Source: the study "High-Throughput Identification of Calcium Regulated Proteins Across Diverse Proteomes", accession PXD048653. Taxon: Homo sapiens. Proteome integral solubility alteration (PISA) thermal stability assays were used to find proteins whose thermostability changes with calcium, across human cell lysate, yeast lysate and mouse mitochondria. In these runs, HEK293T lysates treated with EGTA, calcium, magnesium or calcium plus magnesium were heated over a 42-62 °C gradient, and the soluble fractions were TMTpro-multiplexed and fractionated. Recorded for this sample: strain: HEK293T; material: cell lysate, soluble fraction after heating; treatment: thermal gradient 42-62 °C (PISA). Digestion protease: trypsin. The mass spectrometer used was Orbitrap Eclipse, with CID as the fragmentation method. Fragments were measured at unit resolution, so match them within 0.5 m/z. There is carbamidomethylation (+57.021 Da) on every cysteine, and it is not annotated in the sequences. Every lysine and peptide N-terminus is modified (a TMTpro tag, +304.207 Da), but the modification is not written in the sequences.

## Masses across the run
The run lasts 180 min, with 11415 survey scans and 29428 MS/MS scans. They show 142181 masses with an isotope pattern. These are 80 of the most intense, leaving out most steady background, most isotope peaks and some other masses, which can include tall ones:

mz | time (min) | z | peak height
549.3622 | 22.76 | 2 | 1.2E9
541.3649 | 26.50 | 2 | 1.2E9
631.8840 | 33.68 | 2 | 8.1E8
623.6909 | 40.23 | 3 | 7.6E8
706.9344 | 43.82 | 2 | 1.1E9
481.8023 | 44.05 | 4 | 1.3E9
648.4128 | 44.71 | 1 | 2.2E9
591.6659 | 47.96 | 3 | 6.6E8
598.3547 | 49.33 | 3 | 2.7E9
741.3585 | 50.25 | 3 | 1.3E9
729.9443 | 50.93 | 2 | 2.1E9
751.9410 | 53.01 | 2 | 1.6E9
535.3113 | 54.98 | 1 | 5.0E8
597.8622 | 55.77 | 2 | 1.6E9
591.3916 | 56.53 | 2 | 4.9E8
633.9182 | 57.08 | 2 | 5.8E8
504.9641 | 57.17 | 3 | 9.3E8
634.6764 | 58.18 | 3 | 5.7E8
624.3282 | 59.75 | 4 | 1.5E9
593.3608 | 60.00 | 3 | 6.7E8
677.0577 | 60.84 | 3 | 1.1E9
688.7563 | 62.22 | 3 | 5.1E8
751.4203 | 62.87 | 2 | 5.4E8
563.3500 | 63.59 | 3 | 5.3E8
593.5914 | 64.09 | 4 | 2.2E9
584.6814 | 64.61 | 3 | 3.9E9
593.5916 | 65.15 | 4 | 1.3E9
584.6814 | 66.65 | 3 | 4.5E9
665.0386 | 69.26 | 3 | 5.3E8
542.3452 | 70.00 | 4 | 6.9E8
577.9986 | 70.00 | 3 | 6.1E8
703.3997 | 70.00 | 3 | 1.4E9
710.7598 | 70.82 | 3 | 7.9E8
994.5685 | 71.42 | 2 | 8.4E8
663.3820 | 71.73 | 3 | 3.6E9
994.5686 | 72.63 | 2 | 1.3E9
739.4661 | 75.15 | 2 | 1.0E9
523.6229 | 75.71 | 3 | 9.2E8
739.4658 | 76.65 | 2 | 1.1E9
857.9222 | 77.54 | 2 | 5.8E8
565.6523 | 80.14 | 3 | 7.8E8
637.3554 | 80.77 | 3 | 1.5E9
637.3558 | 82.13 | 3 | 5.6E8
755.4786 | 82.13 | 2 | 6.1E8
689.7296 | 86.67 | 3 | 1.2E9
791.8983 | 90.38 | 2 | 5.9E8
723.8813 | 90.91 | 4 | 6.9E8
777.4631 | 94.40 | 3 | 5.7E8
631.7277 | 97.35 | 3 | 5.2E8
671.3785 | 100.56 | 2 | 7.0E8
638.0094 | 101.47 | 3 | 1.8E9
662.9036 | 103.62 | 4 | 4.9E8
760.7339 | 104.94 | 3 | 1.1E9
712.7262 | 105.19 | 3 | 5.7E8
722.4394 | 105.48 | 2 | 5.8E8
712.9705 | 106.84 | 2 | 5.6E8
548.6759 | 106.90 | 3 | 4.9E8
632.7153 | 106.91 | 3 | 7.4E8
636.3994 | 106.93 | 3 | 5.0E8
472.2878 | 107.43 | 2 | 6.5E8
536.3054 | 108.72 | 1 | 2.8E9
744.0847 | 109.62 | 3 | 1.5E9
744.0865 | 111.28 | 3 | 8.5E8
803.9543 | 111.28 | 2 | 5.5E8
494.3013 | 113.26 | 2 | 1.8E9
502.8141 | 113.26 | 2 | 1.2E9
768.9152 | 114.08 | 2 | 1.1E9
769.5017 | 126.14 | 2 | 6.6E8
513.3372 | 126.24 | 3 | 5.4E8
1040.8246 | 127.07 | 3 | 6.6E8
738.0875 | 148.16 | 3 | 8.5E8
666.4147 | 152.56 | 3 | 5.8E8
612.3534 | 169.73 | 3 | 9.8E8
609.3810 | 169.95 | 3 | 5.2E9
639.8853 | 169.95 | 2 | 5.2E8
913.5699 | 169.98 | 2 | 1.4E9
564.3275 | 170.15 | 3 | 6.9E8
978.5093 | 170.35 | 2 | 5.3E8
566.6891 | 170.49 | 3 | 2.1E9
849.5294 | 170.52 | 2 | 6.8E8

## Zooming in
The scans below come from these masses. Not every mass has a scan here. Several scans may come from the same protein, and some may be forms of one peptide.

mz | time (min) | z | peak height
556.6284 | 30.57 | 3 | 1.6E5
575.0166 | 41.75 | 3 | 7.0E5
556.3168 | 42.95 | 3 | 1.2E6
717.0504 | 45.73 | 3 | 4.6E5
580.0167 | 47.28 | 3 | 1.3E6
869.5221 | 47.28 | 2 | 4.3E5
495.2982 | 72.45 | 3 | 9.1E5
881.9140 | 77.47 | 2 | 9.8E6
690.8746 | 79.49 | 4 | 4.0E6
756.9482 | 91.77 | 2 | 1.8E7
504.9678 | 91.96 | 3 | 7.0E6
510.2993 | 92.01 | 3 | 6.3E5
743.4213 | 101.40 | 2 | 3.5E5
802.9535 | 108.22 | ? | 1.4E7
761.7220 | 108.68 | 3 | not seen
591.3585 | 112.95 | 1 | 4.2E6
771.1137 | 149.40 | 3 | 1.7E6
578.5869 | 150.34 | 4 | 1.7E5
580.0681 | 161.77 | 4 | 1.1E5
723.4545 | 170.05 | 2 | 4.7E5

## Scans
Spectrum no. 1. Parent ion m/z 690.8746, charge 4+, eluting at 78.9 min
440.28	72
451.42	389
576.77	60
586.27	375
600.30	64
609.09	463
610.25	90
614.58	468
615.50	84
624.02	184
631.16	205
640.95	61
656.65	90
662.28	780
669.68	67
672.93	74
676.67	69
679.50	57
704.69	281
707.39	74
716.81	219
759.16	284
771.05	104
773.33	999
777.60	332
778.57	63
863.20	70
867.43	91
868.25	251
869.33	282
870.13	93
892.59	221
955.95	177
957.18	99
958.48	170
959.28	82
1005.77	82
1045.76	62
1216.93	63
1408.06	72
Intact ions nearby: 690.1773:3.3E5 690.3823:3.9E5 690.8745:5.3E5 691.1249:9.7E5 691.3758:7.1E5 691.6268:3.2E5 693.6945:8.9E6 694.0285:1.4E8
Putative peptide: NPRPVTYQFHPNLDYYK (confidence 0.99)
Protein: TBC1 domain family member 5 (TBC1D5, Q92609)
Peak labels: 451.42 is y1+; 614.58 is y2+; 777.60 is y3+; 892.59 is y4+; 1005.77 is y5+; 1216.93 is y7+; 609.09 is y7++; 631.16 is b8++; 1408.06 is b9+; 704.69 is b9++; 773.33 is b10++; 586.27 is b12+++; 624.02 is b13+++; 662.28 is b14+++; 716.81 is b15+++; 771.05 is b16+++; 615.50 is y2+ M+1; 778.57 is y3+ M+1

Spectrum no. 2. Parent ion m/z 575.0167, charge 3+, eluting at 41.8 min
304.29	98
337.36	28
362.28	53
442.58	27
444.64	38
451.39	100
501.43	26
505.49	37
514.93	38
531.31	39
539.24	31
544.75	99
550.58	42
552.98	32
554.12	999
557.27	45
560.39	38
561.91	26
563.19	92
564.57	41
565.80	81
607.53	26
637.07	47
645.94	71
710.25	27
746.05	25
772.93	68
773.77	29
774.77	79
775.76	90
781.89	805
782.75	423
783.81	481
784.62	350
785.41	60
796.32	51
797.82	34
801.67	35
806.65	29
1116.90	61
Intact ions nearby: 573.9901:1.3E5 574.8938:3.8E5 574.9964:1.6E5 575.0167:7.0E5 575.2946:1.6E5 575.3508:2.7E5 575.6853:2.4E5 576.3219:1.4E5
Putative peptide: GPLTQVTDRK (confidence 0.90)
Protein: Bifunctional polynucleotide phosphatase/kinase (PNKP, Q96T60)
Peak labels: 451.39 is y1+; 607.53 is y2+; 304.29 is y2++; 362.28 is b1+; 801.67 is b5+; 501.43 is b7++; 637.07 is b9++

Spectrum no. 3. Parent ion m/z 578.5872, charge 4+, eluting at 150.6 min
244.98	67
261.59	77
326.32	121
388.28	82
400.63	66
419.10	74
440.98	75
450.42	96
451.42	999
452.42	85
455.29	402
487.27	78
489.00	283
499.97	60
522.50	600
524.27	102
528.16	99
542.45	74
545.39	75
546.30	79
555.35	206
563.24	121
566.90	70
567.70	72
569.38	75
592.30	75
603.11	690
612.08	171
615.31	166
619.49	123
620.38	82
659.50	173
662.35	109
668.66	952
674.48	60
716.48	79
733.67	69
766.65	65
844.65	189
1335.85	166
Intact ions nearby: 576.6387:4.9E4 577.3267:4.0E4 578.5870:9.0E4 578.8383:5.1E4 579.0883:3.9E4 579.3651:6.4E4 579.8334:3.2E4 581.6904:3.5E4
Putative peptide: LIMAM(ox)QTLIPIDEAK (confidence 0.95)
Protein: Importin-4 (IPO4, Q8TEX9)
Peak labels: 451.42 is y1+; 522.50 is y2+; 326.32 is y3++; 766.65 is y4+; 489.00 is y6++; 545.39 is y7++; 662.35 is b3+; 733.67 is b4+; 555.35 is b7++; 612.08 is b8++; 1335.85 is b9+; 668.66 is b9++; 546.30 is b7-H2O++; 603.11 is b8-H2O++; 659.50 is b9-H2O++; 452.42 is y1+ M+1

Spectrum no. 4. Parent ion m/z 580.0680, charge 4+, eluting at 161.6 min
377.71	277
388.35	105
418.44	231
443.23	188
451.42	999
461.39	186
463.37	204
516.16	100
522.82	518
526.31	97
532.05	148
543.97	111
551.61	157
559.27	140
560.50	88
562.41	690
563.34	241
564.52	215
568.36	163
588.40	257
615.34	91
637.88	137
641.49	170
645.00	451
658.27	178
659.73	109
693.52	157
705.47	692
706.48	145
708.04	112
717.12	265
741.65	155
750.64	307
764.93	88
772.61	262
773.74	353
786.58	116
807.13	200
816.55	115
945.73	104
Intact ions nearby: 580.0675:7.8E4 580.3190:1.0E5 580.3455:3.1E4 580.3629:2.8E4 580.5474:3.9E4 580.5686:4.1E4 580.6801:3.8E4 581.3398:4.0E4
Putative peptide: IGPSILNSDLANLGAECLR (confidence 0.90)
Protein: Ribulose-phosphate 3-epimerase (RPE, Q96AT9)
Peak labels: 705.47 is y6+; 717.12 is y13++; 773.74 is y14++; 418.44 is b1+; 772.61 is b5+; 658.27 is b10++; 693.52 is b11++; 750.64 is b12++; 807.13 is b13++; 641.49 is b4-H2O+; 741.65 is b12-H2O++; 559.27 is y10++ or y4-H2O+; 706.48 is y6+ M+1

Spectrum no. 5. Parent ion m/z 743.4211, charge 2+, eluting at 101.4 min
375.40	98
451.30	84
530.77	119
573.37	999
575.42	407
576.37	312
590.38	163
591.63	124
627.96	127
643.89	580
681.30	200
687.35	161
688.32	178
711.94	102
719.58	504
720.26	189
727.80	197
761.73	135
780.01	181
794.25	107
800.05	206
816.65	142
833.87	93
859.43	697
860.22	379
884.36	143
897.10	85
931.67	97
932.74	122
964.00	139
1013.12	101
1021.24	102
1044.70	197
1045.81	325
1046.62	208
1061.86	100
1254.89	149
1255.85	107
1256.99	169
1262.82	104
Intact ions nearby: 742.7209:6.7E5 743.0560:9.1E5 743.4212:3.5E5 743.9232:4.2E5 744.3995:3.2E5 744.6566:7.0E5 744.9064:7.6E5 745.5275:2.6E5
Putative peptide: no peptide assigned

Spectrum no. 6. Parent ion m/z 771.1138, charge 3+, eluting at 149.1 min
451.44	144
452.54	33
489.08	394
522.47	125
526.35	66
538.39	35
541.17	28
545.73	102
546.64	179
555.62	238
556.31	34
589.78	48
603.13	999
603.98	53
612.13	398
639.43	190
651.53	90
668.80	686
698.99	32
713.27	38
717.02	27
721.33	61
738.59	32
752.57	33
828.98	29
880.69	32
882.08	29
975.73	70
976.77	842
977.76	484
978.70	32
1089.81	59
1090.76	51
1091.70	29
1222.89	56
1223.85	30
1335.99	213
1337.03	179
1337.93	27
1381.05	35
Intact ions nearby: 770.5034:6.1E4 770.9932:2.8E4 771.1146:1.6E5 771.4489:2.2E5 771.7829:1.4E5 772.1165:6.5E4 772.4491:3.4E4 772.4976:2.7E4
Putative peptide: LIM(ox)AMQTLIPIDEAK (confidence 0.45) / LIMAM(ox)QTLIPIDEAK (confidence 0.40)
Protein: Importin-4 (IPO4, Q8TEX9)
Peak labels (first sequence): 451.44 is y1+; 522.47 is y2+; 651.53 is y3+; 976.77 is y6+; 489.08 is y6++; 1089.81 is y7+; 545.73 is y7++; 880.69 is b5+; 555.62 is b7++; 1222.89 is b8+; 612.13 is b8++; 1335.99 is b9+; 668.80 is b9++; 882.08 is y13-H2O++; 546.64 is b7-H2O++; 603.13 is b8-H2O++; 452.54 is y1+ M+1; 977.76 is y6+ M+1; 1090.76 is y7+ M+1; 1223.85 is b8+ M+1; 1337.03 is b9+ M+1

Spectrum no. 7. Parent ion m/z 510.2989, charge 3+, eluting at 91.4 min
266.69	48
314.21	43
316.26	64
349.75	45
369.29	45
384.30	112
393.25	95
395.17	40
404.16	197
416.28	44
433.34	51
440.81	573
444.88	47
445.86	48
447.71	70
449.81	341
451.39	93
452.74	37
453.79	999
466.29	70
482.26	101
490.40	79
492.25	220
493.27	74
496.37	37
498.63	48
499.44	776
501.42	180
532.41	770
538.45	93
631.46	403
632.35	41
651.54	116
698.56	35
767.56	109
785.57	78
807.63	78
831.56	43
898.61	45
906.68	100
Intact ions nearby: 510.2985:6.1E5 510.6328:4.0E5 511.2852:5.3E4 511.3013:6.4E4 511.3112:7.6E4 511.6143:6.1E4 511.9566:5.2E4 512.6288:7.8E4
Putative peptide: AGPPASIVPLM(ox)R (confidence 0.99)
Protein: Serine/threonine-protein kinase PAK 4 (PAK4, O96013)
Peak labels: 532.41 is y4+; 266.69 is y4++; 631.46 is y5+; 316.26 is y5++; 831.56 is y7+; 433.34 is b2+; 698.56 is b5+; 785.57 is b6+; 393.25 is b6++; 898.61 is b7+; 449.81 is b7++; 499.44 is b8++; 767.56 is b6-H2O+; 384.30 is b6-H2O++; 440.81 is b7-H2O++; 490.40 is b8-H2O++; 632.35 is y5+ M+1

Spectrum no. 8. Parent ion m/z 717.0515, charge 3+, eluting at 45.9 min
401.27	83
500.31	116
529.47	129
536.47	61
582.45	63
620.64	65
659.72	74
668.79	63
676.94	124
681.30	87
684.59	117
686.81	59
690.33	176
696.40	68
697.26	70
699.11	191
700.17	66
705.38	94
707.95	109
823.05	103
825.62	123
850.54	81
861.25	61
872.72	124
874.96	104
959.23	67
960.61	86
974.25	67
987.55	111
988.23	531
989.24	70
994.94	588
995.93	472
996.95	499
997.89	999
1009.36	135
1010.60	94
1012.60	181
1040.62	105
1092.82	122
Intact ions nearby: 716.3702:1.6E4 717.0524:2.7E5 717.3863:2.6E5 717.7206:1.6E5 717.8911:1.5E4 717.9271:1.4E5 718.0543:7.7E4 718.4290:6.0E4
Putative peptide: TVGQCLETTAQRVPER (confidence 0.99)
Protein: Medium-chain acyl-CoA ligase ACSF2, mitochondrial (ACSF2, Q96CM8)
Peak labels: 401.27 is y3+; 500.31 is y4+; 529.47 is y9++; 823.05 is y14++; 872.72 is y15++; 690.33 is b4+; 850.54 is b5+; 1092.82 is b7+; 825.62 is b12++; 874.96 is b13++; 988.23 is b15++; 1040.62 is y9-NH3+

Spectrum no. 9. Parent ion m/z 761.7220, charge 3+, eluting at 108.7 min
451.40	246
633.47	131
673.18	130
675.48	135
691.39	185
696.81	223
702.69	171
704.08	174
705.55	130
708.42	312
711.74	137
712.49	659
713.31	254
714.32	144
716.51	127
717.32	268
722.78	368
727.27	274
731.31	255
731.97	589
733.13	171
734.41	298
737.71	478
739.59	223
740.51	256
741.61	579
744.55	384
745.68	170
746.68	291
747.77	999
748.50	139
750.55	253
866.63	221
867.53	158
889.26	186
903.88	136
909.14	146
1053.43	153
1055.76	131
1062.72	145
Putative peptide: none found

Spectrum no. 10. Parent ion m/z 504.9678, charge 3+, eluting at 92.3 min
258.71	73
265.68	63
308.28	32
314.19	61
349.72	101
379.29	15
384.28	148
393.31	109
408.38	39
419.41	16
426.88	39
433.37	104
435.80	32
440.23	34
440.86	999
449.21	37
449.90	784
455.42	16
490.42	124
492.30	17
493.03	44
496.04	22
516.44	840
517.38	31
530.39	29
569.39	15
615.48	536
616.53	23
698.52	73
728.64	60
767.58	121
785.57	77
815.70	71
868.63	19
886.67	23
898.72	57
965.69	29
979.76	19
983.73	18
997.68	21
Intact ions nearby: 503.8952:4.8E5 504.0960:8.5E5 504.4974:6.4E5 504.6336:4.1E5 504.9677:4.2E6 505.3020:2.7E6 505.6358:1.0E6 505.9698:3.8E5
Relative to scan 7, this peptide measures about 15.99 Da lighter. Shared peaks include that scan's b2+, b5+, b6+, b6++, b7+ and b7++. Shifted by that mass, divided by the ion's charge: that scan's y4+ to 516.44, y4++ to 258.71, y5+ to 615.48, y5++ to 308.28, y7+ to 815.70.
Putative peptide: AGPPASIVPLMR (confidence 0.99)
Protein: Serine/threonine-protein kinase PAK 4 (PAK4, O96013)
Peak labels: 419.41 is y3+; 516.44 is y4+; 258.71 is y4++; 615.48 is y5+; 308.28 is y5++; 728.64 is y6+; 815.70 is y7+; 408.38 is y7++; 886.67 is y8+; 983.73 is y9+; 433.37 is b2+; 530.39 is b3+; 698.52 is b5+; 349.72 is b5++; 785.57 is b6+; 393.31 is b6++; 898.72 is b7+; 449.90 is b7++; 997.68 is b8+; 965.69 is y9-H2O+; 767.58 is b6-H2O+; 384.28 is b6-H2O++; 440.86 is b7-H2O++; 490.42 is b8-H2O++; 517.38 is y4+ M+1; 616.53 is y5+ M+1

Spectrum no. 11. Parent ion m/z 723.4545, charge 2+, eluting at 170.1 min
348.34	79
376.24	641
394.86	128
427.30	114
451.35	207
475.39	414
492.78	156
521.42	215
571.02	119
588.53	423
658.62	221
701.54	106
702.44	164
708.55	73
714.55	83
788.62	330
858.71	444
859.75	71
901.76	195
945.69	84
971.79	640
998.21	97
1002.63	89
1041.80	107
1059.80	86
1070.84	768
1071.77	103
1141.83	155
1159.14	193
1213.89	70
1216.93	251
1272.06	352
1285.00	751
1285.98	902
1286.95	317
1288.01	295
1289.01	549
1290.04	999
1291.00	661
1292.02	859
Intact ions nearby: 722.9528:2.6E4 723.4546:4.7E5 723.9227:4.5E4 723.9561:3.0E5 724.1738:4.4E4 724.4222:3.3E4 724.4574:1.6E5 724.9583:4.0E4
Putative peptide: AVLEALTGVLR (confidence 0.99)
Protein: Importin-4 (IPO4, Q8TEX9)
Peak labels: 658.62 is y6+; 858.71 is y8+; 971.79 is y9+; 1070.84 is y10+; 475.39 is b2+; 588.53 is b3+; 788.62 is b5+; 901.76 is b6+; 1059.80 is b8+; 1272.06 is b10+; 1041.80 is b8-H2O+; 348.34 is a1+; 714.55 is precursor-H2O++; 859.75 is y8+ M+1; 1071.77 is y10+ M+1

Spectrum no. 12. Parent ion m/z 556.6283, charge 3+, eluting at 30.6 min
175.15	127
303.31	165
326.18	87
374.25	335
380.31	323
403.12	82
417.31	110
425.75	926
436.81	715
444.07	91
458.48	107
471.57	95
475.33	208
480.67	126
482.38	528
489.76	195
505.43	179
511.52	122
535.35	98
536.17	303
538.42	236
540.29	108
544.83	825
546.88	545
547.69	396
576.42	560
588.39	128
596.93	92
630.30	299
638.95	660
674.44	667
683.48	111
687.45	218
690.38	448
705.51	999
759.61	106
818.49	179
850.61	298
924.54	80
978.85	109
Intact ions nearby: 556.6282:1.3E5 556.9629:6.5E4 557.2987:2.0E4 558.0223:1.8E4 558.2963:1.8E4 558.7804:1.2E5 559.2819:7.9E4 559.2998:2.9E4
Putative peptide: TVGQCLETTAQR (confidence 0.99)
Protein: Medium-chain acyl-CoA ligase ACSF2, mitochondrial (ACSF2, Q96CM8)
Peak labels: 175.15 is y1+; 303.31 is y2+; 374.25 is y3+; 475.33 is y4+; 576.42 is y5+; 705.51 is y6+; 818.49 is y7+; 489.76 is y8++; 505.43 is b2+; 690.38 is b4+; 850.61 is b5+; 482.38 is b6++; 546.88 is b7++; 683.48 is b10++; 687.45 is y6-H2O+; 588.39 is b8-H2O++; 638.95 is b9-H2O++; 674.44 is b10-H2O++

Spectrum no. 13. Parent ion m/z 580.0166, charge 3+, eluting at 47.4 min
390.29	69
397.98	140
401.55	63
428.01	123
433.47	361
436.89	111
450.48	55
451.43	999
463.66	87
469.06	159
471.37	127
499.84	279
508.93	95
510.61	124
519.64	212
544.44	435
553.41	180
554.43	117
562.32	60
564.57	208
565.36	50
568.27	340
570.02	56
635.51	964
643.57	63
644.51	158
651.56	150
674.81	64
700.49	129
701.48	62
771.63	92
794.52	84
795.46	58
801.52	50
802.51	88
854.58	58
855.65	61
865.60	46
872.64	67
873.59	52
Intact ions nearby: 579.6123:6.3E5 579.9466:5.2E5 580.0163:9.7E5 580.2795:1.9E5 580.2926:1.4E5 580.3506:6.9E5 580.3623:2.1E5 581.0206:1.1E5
Putative peptide: QPLGATSGASLK (confidence 0.99)
Protein: Nuclear receptor coactivator 5 (NCOA5, Q9HCD5)
Peak labels: 451.43 is y1+; 564.57 is y2+; 651.56 is y3+; 643.57 is b3+; 700.49 is b4+; 771.63 is b5+; 872.64 is b6+; 436.89 is b6++; 508.93 is b8++; 544.44 is b9++; 854.58 is b6-H2O+; 855.65 is b6-NH3+; 428.01 is b6-H2O++; 471.37 is b7-H2O++; 635.51 is b11-H2O++; 433.47 is b1+ or y1-H2O+; 644.51 is b11++ or y11-H2O++; 701.48 is b4+ M+1

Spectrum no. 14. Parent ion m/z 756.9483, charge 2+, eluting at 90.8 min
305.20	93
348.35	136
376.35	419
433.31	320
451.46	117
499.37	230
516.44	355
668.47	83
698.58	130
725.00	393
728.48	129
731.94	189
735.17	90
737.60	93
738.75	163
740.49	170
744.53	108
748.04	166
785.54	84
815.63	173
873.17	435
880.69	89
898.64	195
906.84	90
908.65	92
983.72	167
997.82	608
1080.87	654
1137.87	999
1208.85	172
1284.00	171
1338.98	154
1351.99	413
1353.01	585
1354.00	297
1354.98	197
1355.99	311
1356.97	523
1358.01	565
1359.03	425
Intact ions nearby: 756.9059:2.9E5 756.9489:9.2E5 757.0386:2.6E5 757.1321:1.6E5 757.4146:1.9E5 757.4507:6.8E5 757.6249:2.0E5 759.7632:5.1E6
The same neutral mass as scan 10, at another charge, but 2 min earlier. Recurring here: scan 10's b5+, b6+, b7+, b8+, y4+, y6+, y7+ and y9+.
Putative peptide: AGPPASIVPLMR (confidence 0.99)
Protein: Serine/threonine-protein kinase PAK 4 (PAK4, O96013)
Peak labels: 516.44 is y4+; 728.48 is y6+; 815.63 is y7+; 983.72 is y9+; 1080.87 is y10+; 1137.87 is y11+; 376.35 is b1+; 433.31 is b2+; 698.58 is b5+; 785.54 is b6+; 898.64 is b7+; 997.82 is b8+; 1338.98 is b11+; 499.37 is y4-NH3+; 880.69 is b7-H2O+; 348.35 is a1+; 748.04 is precursor-H2O++

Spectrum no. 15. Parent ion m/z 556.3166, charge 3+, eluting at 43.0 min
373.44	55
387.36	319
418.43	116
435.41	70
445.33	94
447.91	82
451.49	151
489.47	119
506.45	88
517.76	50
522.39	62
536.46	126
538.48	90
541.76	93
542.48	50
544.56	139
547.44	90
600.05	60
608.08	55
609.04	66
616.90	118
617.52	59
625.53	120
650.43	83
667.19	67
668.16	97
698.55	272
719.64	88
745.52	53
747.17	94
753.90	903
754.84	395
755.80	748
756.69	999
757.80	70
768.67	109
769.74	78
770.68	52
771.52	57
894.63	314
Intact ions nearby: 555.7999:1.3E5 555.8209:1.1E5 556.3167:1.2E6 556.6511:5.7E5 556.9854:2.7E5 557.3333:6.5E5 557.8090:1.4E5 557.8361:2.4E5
Putative peptide: LAAGRPFNTYPR (confidence 0.99)
Protein: Serine/threonine-protein kinase PAK 4 (PAK4, O96013)
Peak labels: 435.41 is y3+; 536.46 is y4+; 650.43 is y5+; 894.63 is y7+; 447.91 is y7++; 625.53 is y11++; 418.43 is b1+; 489.47 is b2+; 617.52 is b4+; 387.36 is b5++; 698.55 is b10++; 747.17 is b11++; 542.48 is b3-H2O+; 608.08 is b9-H2O++

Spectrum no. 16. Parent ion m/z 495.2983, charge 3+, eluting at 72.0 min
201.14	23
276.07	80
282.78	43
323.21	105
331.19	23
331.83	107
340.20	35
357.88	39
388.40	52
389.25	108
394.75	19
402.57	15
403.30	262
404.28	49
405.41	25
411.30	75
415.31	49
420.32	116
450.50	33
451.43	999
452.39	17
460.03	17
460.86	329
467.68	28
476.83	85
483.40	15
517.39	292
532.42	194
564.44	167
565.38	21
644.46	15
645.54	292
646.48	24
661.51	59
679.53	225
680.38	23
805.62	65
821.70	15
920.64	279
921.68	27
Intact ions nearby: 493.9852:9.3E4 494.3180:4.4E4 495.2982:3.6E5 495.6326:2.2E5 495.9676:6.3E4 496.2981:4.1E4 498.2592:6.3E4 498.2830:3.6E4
Putative peptide: VQLCDLK (confidence 0.99)
Protein: DNA excision repair protein ERCC-8 (ERCC8, Q13216)
Peak labels: 451.43 is y1+; 564.44 is y2+; 282.78 is y2++; 679.53 is y3+; 420.32 is y4++; 476.83 is y5++; 532.42 is b2+; 645.54 is b3+; 323.21 is b3++; 805.62 is b4+; 403.30 is b4++; 920.64 is b5+; 460.86 is b5++; 517.39 is b6++; 661.51 is y3-H2O+; 411.30 is y4-H2O++; 452.39 is y1+ M+1; 565.38 is y2+ M+1; 646.48 is b3+ M+1; 680.38 is y3+ M+1; 921.68 is b5+ M+1

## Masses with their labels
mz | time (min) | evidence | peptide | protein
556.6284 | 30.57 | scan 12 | TVGQCLETTAQR | ACSF2
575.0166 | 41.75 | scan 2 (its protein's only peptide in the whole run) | GPLTQVTDRK | PNKP (rests on one peptide)
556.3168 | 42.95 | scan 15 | LAAGRPFNTYPR | PAK4
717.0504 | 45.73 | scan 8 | TVGQCLETTAQRVPER | ACSF2
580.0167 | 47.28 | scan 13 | QPLGATSGASLK | NCOA5
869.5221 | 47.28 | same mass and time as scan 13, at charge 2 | QPLGATSGASLK | NCOA5
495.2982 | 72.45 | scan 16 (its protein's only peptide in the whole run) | VQLCDLK | ERCC8 (rests on one peptide)
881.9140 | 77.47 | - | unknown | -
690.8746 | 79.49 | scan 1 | NPRPVTYQFHPNLDYYK | TBC1D5
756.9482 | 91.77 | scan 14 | AGPPASIVPLMR | PAK4
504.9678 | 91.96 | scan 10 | AGPPASIVPLMR | PAK4
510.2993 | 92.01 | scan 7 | AGPPASIVPLM(ox)R | PAK4
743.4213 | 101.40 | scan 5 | unknown | -
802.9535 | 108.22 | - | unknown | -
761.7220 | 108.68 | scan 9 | unknown | -
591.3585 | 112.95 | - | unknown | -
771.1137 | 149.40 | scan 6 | LIM(ox)AMQTLIPIDEAK (site uncertain) | IPO4
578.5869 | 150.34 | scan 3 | LIMAM(ox)QTLIPIDEAK | IPO4
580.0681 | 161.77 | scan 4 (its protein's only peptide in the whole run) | IGPSILNSDLANLGAECLR | RPE (rests on one peptide)
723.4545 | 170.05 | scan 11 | AVLEALTGVLR | IPO4

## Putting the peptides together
- Scans 3, 6 and 11: 2 peptides of Importin-4 (IPO4, Q8TEX9). These scans cover residues 206-220 and 770-780 of its 1081 residues.
- Scans 7, 10, 14 and 15: 2 peptides of Serine/threonine-protein kinase PAK 4 (PAK4, O96013). These scans cover residues 199-210 and 575-586 of its 591 residues.
- Scans 8 and 12: 2 peptides of Medium-chain acyl-CoA ligase ACSF2, mitochondrial (ACSF2, Q96CM8). These scans cover residues 73-88 of its 615 residues.